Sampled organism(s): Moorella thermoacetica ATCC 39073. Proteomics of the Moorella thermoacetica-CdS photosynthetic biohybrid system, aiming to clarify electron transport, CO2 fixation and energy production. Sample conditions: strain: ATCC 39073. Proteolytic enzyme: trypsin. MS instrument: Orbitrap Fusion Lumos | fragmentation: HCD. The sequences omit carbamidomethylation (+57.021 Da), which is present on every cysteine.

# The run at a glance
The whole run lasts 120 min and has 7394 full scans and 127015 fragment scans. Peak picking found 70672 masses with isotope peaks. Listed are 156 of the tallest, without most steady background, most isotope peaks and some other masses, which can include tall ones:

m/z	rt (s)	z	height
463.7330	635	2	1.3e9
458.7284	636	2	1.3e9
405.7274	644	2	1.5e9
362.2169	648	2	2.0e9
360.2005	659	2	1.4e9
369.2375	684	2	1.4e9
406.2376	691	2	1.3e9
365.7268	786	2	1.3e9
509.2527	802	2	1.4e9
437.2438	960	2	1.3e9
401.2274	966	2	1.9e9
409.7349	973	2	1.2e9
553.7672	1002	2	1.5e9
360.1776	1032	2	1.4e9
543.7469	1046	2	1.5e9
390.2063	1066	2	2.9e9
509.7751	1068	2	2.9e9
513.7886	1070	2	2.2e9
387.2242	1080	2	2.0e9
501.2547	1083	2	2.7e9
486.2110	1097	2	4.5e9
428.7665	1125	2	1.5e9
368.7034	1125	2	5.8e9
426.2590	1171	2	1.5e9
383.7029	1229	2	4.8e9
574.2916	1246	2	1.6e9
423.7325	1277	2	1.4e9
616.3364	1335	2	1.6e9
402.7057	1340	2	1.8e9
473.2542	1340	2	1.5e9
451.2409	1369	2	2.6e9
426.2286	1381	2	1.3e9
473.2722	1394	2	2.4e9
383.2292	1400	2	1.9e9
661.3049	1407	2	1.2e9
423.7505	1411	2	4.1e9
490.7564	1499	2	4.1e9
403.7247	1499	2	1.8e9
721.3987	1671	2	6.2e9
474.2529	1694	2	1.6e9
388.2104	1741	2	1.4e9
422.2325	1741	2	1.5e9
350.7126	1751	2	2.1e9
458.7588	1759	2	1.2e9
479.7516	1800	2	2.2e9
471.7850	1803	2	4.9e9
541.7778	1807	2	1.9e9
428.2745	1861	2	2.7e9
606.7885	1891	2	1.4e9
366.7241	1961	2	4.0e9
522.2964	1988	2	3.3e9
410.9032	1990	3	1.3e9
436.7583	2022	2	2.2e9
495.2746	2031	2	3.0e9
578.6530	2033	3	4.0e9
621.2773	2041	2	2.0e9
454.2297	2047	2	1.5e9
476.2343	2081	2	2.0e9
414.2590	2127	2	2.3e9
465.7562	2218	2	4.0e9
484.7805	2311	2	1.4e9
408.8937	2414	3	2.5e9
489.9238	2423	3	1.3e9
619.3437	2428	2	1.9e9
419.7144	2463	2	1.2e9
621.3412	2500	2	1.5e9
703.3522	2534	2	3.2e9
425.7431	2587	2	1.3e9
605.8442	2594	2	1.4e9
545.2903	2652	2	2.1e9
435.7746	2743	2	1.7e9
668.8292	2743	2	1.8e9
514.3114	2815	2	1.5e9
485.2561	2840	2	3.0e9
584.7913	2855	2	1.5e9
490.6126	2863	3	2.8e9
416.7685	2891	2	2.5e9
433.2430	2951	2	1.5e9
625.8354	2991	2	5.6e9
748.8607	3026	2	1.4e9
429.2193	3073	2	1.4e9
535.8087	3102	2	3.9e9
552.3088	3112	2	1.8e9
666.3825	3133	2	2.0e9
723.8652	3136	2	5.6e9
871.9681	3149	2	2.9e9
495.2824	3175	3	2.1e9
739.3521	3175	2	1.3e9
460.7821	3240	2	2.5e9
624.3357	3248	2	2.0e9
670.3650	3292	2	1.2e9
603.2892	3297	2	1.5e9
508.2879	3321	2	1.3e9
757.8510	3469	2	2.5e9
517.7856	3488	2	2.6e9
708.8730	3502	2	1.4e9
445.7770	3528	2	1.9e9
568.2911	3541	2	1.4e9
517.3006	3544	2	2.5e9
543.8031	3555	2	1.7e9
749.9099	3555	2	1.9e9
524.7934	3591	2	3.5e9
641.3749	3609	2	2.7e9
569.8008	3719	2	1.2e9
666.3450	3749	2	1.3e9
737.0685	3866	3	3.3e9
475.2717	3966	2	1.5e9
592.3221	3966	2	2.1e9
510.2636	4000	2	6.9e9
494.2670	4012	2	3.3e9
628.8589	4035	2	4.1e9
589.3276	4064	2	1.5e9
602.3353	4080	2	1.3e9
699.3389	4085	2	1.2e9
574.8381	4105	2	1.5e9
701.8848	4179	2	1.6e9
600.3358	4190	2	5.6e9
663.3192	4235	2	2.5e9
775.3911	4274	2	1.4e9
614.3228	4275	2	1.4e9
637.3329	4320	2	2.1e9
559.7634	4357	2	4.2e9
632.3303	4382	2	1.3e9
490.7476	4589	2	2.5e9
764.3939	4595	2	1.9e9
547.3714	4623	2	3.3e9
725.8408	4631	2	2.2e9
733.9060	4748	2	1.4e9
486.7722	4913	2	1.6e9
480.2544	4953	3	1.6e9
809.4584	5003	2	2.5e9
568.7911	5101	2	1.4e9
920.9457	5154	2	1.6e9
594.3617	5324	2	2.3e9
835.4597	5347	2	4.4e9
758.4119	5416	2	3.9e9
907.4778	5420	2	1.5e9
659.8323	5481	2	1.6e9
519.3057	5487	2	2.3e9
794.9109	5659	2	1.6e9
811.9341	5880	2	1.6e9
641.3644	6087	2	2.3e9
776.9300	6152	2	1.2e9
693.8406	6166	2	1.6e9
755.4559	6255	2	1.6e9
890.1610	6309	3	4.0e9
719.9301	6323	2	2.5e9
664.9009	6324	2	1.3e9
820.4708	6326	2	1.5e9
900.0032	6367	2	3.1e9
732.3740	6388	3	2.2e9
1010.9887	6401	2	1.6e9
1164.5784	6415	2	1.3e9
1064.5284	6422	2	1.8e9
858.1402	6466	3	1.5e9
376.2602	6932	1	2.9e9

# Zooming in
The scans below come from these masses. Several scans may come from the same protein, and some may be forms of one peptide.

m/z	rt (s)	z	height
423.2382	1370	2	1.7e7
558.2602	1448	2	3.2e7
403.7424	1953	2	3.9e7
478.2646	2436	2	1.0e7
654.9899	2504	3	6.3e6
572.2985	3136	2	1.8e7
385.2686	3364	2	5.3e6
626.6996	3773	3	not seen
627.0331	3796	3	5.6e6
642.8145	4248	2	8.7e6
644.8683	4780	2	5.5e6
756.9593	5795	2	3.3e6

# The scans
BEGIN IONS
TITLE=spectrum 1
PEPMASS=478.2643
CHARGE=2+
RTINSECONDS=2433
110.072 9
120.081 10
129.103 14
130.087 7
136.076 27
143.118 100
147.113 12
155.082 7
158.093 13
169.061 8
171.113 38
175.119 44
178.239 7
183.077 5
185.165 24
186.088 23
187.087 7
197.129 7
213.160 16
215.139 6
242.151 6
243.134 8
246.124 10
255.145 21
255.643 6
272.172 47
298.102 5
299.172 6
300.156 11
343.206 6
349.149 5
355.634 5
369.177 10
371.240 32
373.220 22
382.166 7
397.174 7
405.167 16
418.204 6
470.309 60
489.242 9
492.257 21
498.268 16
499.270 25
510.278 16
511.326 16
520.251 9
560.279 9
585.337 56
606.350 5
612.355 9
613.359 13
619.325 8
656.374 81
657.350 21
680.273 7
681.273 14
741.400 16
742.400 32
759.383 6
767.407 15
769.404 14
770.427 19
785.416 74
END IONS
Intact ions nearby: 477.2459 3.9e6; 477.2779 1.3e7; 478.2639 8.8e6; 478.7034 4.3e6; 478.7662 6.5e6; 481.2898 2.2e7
Annotated peaks: 143.118 -> a(2), 656.374 -> y(6), 785.416 -> y(7), 470.309 -> y(4), 585.337 -> y(5), 272.172 -> y(2), 175.119 -> y(1), 171.113 -> b(2), 371.240 -> y(3), 255.145 -> y(2)-NH3, 767.407 -> y(7)-H2O, 158.093 -> y(1)-NH3, 300.156 -> b(3), 243.134 -> internal LE, 197.129 -> internal VP, 215.139 -> internal LE-CO
Putative IDs:
#1 GLEADVVPR (high, 99%)
From: UDP-N-acetylglucosamine--N-acetylmuramyl-(pentapeptide) pyrophosphoryl-undecaprenol N-acetylglucosamine transferase (murG, Q2RK79)

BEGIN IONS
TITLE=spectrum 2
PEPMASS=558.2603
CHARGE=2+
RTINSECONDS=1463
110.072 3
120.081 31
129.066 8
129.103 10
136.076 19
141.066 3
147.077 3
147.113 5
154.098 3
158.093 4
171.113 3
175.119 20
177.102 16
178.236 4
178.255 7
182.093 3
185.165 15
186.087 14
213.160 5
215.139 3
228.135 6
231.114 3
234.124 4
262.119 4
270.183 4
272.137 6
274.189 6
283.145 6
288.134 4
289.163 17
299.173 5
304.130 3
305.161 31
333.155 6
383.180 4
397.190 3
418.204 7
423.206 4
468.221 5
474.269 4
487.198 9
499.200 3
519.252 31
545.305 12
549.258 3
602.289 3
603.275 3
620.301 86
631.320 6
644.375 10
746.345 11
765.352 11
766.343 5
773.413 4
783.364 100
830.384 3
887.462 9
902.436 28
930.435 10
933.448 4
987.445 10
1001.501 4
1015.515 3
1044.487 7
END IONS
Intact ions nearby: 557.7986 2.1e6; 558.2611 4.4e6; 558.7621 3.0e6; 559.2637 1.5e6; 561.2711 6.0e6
Annotated peaks: 783.364 -> y(6), 620.301 -> y(5), 120.081 -> imm(F), 305.161 -> a(4), 519.252 -> y(4), 175.119 -> y(1), 136.076 -> imm(Y), 289.163 -> y(2), 186.087 -> b(3), 765.352 -> y(6)-H2O, 987.445 -> y(8), 930.435 -> y(7), 129.066 -> b(2), 418.204 -> y(3), 1044.487 -> y(9), 333.155 -> b(4), 272.137 -> y(2)-NH3, 766.343 -> y(6)-NH3, 158.093 -> a(3), 262.119 -> internal GGF, 383.180 -> y(6)-H2O++, 603.275 -> y(5)-NH3, 602.289 -> y(5)-H2O, 549.258 -> prec-H2O++
Putative IDs:
#1 AGGFYTTENR (high, 99%)
From: Putative regulatory protein FmdB zinc ribbon domain-containing protein (Moth_0206, Q2RLZ8)
Apparently also in the isolation window: INNEVAAEVR, charge 2, m/z 557.80; its peaks: 228.135 -> b(2), 274.189 -> y(2), 474.269 -> y(4), 545.305 -> y(5), 644.375 -> y(6), 773.413 -> y(7), 887.462 -> y(8), 1001.501 -> y(9)

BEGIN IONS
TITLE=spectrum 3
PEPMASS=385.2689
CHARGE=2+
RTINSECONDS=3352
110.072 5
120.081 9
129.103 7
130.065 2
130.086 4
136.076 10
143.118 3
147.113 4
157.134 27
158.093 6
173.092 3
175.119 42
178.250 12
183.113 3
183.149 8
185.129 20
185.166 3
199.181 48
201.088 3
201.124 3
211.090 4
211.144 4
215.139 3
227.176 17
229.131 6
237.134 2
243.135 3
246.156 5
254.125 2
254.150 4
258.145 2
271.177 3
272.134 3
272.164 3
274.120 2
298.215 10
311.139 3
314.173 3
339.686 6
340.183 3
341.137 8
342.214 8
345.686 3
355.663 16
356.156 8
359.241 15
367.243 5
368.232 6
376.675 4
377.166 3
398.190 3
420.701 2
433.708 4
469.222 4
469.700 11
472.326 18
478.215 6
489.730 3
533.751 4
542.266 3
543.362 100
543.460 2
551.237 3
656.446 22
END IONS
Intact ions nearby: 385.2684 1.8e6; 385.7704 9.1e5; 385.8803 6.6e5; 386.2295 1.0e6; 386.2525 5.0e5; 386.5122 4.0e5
Annotated peaks: 543.362 -> y(5), 199.181 -> a(2), 175.119 -> y(1), 157.134 -> internal LA-CO, 656.446 -> y(6), 185.129 -> internal LA, 472.326 -> y(4), 227.176 -> b(2), 359.241 -> y(3), 298.215 -> b(3), 342.214 -> y(3)-NH3, 158.093 -> y(1)-NH3, 229.131 -> y(2)-NH3, 246.156 -> y(2)
Putative IDs:
#1 LLAILAR (fairly high, 95%)
From: UDP-N-acetylglucosamine--N-acetylmuramyl-(pentapeptide) pyrophosphoryl-undecaprenol N-acetylglucosamine transferase (murG, Q2RK79)

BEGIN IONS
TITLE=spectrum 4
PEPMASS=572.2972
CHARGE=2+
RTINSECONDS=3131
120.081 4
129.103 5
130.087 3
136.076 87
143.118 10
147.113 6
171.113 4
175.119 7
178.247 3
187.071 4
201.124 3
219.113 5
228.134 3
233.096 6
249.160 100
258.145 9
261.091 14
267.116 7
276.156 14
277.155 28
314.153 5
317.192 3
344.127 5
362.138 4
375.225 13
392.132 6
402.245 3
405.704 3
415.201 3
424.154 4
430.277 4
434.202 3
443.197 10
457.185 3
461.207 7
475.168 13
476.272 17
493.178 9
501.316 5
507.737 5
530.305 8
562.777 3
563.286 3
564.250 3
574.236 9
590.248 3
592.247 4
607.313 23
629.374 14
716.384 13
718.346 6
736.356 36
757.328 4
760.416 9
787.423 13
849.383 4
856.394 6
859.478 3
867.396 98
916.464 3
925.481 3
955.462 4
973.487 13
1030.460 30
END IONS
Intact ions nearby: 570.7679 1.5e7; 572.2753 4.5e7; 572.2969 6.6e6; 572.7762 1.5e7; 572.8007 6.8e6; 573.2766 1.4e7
Annotated peaks: 973.487 -> y(8), 787.423 -> y(6), 716.384 -> y(5), 143.118 -> a(2), 530.305 -> y(4), 175.119 -> y(1), 171.113 -> b(2), 402.245 -> y(3), 228.134 -> b(3), 916.464 -> y(7)
Putative IDs:
#1 GLGEAWQQVR (fairly high, 90%)
From: UDP-N-acetylglucosamine--N-acetylmuramyl-(pentapeptide) pyrophosphoryl-undecaprenol N-acetylglucosamine transferase (murG, Q2RK79)
Apparently also in the isolation window: YLGGHNDVVMGAAIAAR, charge 3, m/z 572.29; its peaks: 277.155 -> b(2), 317.192 -> y(3), 430.277 -> y(4), 501.316 -> y(5), 629.374 -> y(7), 757.328 -> b(7), 760.416 -> y(8), 856.394 -> b(8), 859.478 -> y(9), 955.462 -> b(9)

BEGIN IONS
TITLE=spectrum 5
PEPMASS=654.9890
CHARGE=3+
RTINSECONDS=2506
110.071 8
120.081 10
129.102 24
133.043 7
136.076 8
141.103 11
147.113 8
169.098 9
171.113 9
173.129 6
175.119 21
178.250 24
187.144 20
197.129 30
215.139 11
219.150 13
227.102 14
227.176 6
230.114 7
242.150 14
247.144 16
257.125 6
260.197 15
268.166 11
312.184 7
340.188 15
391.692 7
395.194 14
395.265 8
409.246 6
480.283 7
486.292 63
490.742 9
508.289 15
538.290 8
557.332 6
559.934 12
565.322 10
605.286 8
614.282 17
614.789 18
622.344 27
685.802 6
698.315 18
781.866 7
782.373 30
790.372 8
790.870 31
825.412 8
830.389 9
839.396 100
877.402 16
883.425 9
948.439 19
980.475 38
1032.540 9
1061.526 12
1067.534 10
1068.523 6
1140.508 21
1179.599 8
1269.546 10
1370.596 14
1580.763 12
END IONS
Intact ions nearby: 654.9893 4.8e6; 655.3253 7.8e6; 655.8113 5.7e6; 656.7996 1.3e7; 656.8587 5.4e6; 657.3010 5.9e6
Annotated peaks: 839.396 -> y(15)++, 980.475 -> y(9), 790.870 -> y(14)++, 197.129 -> b(2)-H2O, 782.373 -> y(7), 622.344 -> y(6), 1140.508 -> y(10), 175.119 -> y(1), 187.144 -> a(2), 698.315 -> internal PPLTEC, 1370.596 -> y(12), 559.934 -> y(15)+++, 215.139 -> b(2), 268.166 -> b(3)-H2O, 141.103 -> internal AP-CO, 1269.546 -> y(11), 565.322 -> y(5), 169.098 -> internal AP, 883.425 -> y(8), 830.389 -> y(15)-H2O++, 490.742 -> y(9)++, 538.290 -> internal PPLTE, 110.071 -> imm(H), 391.692 -> y(7)++, 133.043 -> imm(C(cam)), 781.866 -> y(14)-H2O++, 480.283 -> b(5), 685.802 -> y(12)++, 409.246 -> internal PPLT
Putative IDs:
#1 ITAPPLTECPTCGGPVHR (high, 99%)
From: Putative regulatory protein FmdB zinc ribbon domain-containing protein (Moth_0206, Q2RLZ8)
Apparently also in the isolation window: VFIASTDAAAGER, charge 2, m/z 654.33; its peaks: 247.144 -> b(2), 790.372 -> y(8), 877.402 -> y(9), 948.439 -> y(10), 1061.526 -> y(11)

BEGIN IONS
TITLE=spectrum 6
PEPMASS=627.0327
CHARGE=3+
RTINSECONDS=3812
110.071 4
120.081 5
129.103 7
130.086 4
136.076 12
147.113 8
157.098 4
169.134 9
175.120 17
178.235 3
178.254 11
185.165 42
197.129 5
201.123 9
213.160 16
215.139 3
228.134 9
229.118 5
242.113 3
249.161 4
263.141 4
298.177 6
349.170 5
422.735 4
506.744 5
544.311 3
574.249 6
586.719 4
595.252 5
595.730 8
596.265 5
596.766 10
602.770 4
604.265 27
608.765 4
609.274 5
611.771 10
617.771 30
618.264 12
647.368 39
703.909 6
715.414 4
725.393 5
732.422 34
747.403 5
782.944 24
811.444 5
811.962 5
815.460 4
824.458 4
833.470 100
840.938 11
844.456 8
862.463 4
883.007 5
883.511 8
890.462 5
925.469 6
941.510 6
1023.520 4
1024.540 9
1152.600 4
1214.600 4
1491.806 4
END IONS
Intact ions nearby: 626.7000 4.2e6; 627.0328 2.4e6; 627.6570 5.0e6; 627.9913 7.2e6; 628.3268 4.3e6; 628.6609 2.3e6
Annotated peaks: 833.470 -> y(15)++, 185.165 -> a(2), 647.368 -> y(11)++, 732.422 -> y(13)++, 782.944 -> y(14)++, 175.120 -> y(1), 213.160 -> b(2), 169.134 -> internal PV-CO, 201.123 -> internal VT, 883.511 -> y(16)++ M+1, 844.456 -> y(7), 941.510 -> y(8), 703.909 -> y(12)++, 197.129 -> internal PV, 883.007 -> y(16)++, 824.458 -> y(15)-H2O++, 715.414 -> y(6), 422.735 -> y(7)++
Putative IDs:
#1 LVTTGLPVRPEIIQADR isolated at M+1 (high, 99%)
From: UDP-N-acetylglucosamine--N-acetylmuramyl-(pentapeptide) pyrophosphoryl-undecaprenol N-acetylglucosamine transferase (murG, Q2RK79)

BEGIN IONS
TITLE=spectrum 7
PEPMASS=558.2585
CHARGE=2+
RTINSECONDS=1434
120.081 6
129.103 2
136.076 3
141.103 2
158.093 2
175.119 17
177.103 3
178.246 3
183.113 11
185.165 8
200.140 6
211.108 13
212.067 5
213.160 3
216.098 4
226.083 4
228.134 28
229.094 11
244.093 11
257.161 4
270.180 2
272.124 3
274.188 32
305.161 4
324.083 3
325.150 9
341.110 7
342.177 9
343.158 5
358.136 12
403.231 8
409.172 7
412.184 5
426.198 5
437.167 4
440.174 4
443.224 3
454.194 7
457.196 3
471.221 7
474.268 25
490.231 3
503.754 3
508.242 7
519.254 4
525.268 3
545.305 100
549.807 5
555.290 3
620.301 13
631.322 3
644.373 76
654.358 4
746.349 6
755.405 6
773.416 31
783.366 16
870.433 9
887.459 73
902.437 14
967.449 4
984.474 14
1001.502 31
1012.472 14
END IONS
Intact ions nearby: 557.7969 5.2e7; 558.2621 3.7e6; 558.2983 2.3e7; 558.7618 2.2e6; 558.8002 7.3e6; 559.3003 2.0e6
Same precursor as scan 2 and at about the same time. Recurring here: that scan's y(1), y(4), y(5) and y(6).
Annotated peaks: 175.119 -> y(1), 783.366 -> y(6), 620.301 -> y(5), 120.081 -> imm(F), 519.254 -> y(4), 136.076 -> imm(Y), 158.093 -> a(3)
Putative IDs:
#1 AGGFYTTENR (fairly high, 90%)
From: Putative regulatory protein FmdB zinc ribbon domain-containing protein (Moth_0206, Q2RLZ8)
Apparently also in the isolation window: INNEVAAEVR, charge 2, m/z 557.80; its peaks: 228.134 -> b(2), 274.188 -> y(2), 342.177 -> b(3), 403.231 -> y(3), 471.221 -> b(4), 474.268 -> y(4), 545.305 -> y(5), 644.373 -> y(6), 773.416 -> y(7), 887.459 -> y(8), 1001.502 -> y(9)

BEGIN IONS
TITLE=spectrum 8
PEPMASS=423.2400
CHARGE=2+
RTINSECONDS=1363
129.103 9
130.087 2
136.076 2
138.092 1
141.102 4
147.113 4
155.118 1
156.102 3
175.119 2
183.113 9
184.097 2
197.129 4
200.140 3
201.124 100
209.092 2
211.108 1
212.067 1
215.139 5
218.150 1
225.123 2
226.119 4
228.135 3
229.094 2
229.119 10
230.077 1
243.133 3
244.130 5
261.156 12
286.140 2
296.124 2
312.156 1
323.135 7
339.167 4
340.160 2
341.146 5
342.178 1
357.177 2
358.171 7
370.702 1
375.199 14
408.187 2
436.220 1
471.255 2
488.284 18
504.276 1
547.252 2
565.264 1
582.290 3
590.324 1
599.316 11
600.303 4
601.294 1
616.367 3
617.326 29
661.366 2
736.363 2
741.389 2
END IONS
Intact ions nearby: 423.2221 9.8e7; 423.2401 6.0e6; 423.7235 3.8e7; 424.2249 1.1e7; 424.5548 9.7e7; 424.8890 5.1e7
Annotated peaks: 201.124 -> y(2)-NH3, 129.103 -> y(1)-H2O, 147.113 -> y(1), 200.140 -> y(2)-H2O, 616.367 -> y(6), 130.087 -> y(1)-NH3, 286.140 -> internal GID, 218.150 -> y(2)
Putative IDs:
#1 TQGIDLAK (very low, 25%)
#2 something unlisted (medium, 75%)
From: UDP-N-acetylglucosamine--N-acetylmuramyl-(pentapeptide) pyrophosphoryl-undecaprenol N-acetylglucosamine transferase (murG, Q2RK79), if the peptide is right

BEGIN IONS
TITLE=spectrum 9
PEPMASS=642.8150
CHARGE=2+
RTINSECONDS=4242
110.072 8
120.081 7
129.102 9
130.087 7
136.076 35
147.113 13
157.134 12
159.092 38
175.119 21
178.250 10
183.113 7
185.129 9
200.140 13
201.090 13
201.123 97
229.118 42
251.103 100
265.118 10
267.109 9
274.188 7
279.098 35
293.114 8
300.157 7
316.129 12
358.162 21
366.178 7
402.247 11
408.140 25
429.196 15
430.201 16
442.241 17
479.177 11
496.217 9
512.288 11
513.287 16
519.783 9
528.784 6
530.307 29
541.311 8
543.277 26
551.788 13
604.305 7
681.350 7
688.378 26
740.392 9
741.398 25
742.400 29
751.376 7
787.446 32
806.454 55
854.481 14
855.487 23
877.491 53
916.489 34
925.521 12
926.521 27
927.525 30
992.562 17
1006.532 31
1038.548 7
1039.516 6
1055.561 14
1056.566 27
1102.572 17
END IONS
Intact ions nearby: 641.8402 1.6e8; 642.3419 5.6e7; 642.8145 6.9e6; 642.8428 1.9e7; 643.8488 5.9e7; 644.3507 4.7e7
Annotated peaks: 251.103 -> a(2), 806.454 -> y(6), 877.491 -> y(7), 279.098 -> b(2), 136.076 -> imm(Y), 1006.532 -> y(8), 530.307 -> y(4), 408.140 -> b(3), 175.119 -> y(1), 479.177 -> b(4), 402.247 -> y(3), 274.188 -> y(2)
Putative IDs:
#1 DYEAYLQQVR (high, 99%)
From: UDP-N-acetylglucosamine--N-acetylmuramyl-(pentapeptide) pyrophosphoryl-undecaprenol N-acetylglucosamine transferase (murG, Q2RK79)

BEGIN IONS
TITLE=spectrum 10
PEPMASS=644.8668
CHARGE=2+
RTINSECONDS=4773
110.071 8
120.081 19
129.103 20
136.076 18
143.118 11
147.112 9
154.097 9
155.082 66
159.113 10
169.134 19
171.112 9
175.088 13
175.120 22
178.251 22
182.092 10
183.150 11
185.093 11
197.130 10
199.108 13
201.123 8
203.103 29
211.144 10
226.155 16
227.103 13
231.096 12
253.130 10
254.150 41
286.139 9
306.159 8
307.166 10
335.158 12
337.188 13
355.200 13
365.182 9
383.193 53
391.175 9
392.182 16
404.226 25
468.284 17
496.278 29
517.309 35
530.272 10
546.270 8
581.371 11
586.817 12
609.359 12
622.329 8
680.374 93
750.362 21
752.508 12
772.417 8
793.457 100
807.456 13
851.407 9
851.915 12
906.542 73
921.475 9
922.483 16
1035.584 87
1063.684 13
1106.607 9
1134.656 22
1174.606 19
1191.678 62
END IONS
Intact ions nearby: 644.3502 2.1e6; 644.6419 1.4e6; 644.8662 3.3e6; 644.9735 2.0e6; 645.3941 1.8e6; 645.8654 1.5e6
Annotated peaks: 793.457 -> y(7), 680.374 -> y(6), 1035.584 -> y(9), 906.542 -> y(8), 155.082 -> b(2), 1191.678 -> y(11), 383.193 -> b(4), 254.150 -> b(3), 517.309 -> y(5), 496.278 -> b(5), 404.226 -> y(4), 175.120 -> y(1), 1134.656 -> y(10), 136.076 -> imm(Y), 468.284 -> a(5), 226.155 -> a(3), 355.200 -> a(4), 609.359 -> b(6), 143.118 -> internal IG-CO, 581.371 -> a(6), 171.112 -> internal IG, 365.182 -> b(4)-H2O, 286.139 -> internal GVE
Putative IDs:
#1 PGVELLYIGTAR (high, 99%)
From: UDP-N-acetylglucosamine--N-acetylmuramyl-(pentapeptide) pyrophosphoryl-undecaprenol N-acetylglucosamine transferase (murG, Q2RK79)

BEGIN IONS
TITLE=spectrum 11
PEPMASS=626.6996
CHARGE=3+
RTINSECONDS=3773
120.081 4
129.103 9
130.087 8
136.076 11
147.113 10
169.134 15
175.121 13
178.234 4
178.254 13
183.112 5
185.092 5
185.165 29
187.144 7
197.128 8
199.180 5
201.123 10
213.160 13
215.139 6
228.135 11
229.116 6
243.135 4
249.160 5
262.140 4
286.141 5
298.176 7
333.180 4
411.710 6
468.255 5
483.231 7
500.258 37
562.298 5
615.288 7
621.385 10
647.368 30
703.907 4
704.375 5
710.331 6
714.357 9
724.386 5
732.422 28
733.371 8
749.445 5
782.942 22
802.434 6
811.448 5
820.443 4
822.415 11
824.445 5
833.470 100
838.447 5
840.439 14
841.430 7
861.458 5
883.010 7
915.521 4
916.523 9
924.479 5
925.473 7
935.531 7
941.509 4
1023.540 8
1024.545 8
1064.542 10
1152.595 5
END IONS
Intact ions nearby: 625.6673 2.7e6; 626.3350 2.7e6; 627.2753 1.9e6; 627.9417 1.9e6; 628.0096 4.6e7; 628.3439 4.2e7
Annotated peaks: 833.470 -> y(15)++, 647.368 -> y(11)++, 185.165 -> a(2), 732.422 -> y(13)++, 782.942 -> y(14)++, 175.121 -> y(1), 213.160 -> b(2), 883.010 -> y(16)++, 924.479 -> y(8)-NH3, 941.509 -> y(8), 703.907 -> y(12)++
Putative IDs:
#1 LVTTGLPVRPEIIQADR (high, 99%)
From: UDP-N-acetylglucosamine--N-acetylmuramyl-(pentapeptide) pyrophosphoryl-undecaprenol N-acetylglucosamine transferase (murG, Q2RK79)
Apparently also in the isolation window: GRPGDPLELEVVDPGGNR, charge 3, m/z 626.32; its peaks: 483.231 -> b(5), 500.258 -> y(5), 615.288 -> y(6), 714.357 -> y(7), 822.415 -> b(8), 1064.542 -> b(10)

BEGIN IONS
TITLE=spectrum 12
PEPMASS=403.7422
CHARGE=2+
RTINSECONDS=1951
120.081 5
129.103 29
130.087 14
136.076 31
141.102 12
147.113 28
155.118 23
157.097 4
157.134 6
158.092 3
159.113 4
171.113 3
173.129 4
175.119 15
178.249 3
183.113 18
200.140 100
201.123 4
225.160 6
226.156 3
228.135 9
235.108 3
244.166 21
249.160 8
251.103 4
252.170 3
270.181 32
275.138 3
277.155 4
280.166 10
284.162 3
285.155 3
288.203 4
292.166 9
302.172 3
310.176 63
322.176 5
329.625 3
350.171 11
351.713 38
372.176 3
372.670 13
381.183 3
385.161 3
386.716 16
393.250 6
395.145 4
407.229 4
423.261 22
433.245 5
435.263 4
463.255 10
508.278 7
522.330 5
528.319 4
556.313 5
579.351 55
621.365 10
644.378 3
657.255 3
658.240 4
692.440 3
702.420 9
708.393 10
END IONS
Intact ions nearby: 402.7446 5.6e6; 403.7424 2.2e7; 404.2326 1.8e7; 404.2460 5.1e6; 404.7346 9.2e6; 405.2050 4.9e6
Annotated peaks: 200.140 -> a(2), 310.176 -> y(2), 579.351 -> y(5), 270.181 -> internal IGV, 136.076 -> imm(Y), 129.103 -> y(1)-H2O, 147.113 -> y(1), 423.261 -> y(3), 130.087 -> y(1)-NH3, 292.166 -> y(2)-H2O, 228.135 -> b(2), 249.160 -> internal IY-CO, 522.330 -> y(4), 433.245 -> internal GVIY, 277.155 -> internal IY, 157.097 -> internal GV, 692.440 -> y(6), 285.155 -> b(3), 171.113 -> internal IG
Putative IDs:
#1 NIGVIYK (high, 99%)
From: Putative regulatory protein FmdB zinc ribbon domain-containing protein (Moth_0206, Q2RLZ8)
Apparently also in the isolation window: VSLTYPK, charge 2, m/z 404.23; its peaks: 244.166 -> y(2), 407.229 -> y(3), 508.278 -> y(4), 621.365 -> y(5), 708.393 -> y(6)

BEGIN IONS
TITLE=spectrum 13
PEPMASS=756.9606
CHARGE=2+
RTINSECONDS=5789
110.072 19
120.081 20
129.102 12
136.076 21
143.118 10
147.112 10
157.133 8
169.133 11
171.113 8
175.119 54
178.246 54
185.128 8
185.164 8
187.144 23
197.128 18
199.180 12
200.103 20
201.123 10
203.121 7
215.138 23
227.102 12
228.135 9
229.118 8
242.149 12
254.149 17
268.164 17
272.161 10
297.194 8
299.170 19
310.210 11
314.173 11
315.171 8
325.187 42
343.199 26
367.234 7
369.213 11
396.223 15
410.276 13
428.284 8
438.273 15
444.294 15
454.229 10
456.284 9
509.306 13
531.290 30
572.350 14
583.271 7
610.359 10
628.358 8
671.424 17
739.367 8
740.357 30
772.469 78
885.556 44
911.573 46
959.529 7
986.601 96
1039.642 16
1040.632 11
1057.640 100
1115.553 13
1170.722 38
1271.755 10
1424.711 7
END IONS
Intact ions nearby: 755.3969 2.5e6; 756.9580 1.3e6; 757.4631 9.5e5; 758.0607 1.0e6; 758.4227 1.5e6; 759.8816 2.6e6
Annotated peaks: 1057.640 -> y(10), 986.601 -> y(9), 772.469 -> y(7), 175.119 -> y(1), 885.556 -> y(8), 325.187 -> b(4)-H2O, 1170.722 -> y(11), 343.199 -> b(4), 187.144 -> internal LT-CO, 215.138 -> internal LT, 299.170 -> internal QGL, 197.128 -> internal LT-H2O, 254.149 -> internal GLT-H2O, 671.424 -> y(6), 438.273 -> b(5)-H2O, 444.294 -> y(4), 572.350 -> y(5), 509.306 -> b(6)-H2O, 242.149 -> b(3), 201.123 -> internal TV, 272.161 -> internal GLT, 610.359 -> b(7)-H2O, 143.118 -> internal GL-CO, 228.135 -> internal VQ, 456.284 -> b(5), 171.113 -> internal GL, 185.128 -> internal LA, 157.133 -> internal LA-CO
Putative IDs:
#1 AGLTLATITVQGLVR (high, 99%)
From: UDP-N-acetylglucosamine--N-acetylmuramyl-(pentapeptide) pyrophosphoryl-undecaprenol N-acetylglucosamine transferase (murG, Q2RK79)

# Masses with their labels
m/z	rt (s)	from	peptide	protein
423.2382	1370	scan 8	TQGIDLAK (only a guess)	murG, if the peptide is right
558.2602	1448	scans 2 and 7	AGGFYTTENR	Putative regulatory protein FmdB zinc ribbon domain-containing protein (Q2RLZ8)
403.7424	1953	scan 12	NIGVIYK	Putative regulatory protein FmdB zinc ribbon domain-containing protein (Q2RLZ8)
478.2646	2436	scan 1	GLEADVVPR	murG
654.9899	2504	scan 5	ITAPPLTECPTCGGPVHR	Putative regulatory protein FmdB zinc ribbon domain-containing protein (Q2RLZ8)
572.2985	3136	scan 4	GLGEAWQQVR	murG
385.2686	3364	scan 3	LLAILAR	murG
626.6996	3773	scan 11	LVTTGLPVRPEIIQADR	murG
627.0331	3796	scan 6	LVTTGLPVRPEIIQADR isolated at M+1	murG
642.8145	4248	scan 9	DYEAYLQQVR	murG
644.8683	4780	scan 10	PGVELLYIGTAR	murG
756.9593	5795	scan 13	AGLTLATITVQGLVR	murG

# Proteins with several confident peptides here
- Scans 1, 3, 4, 6, 9, 10, 11 and 13: 7 peptides of UDP-N-acetylglucosamine--N-acetylmuramyl-(pentapeptide) pyrophosphoryl-undecaprenol N-acetylglucosamine transferase (murG, Q2RK79). These scans cover residues 29-64, 80-89, 133-139, 158-174 and 229-238 of its 371 residues. Scan 8 may belong here too.
- Scans 2, 5, 7 and 12: 3 peptides of Putative regulatory protein FmdB zinc ribbon domain-containing protein (Moth_0206, Q2RLZ8). These scans cover residues 32-49 and 54-70 of its 91 residues.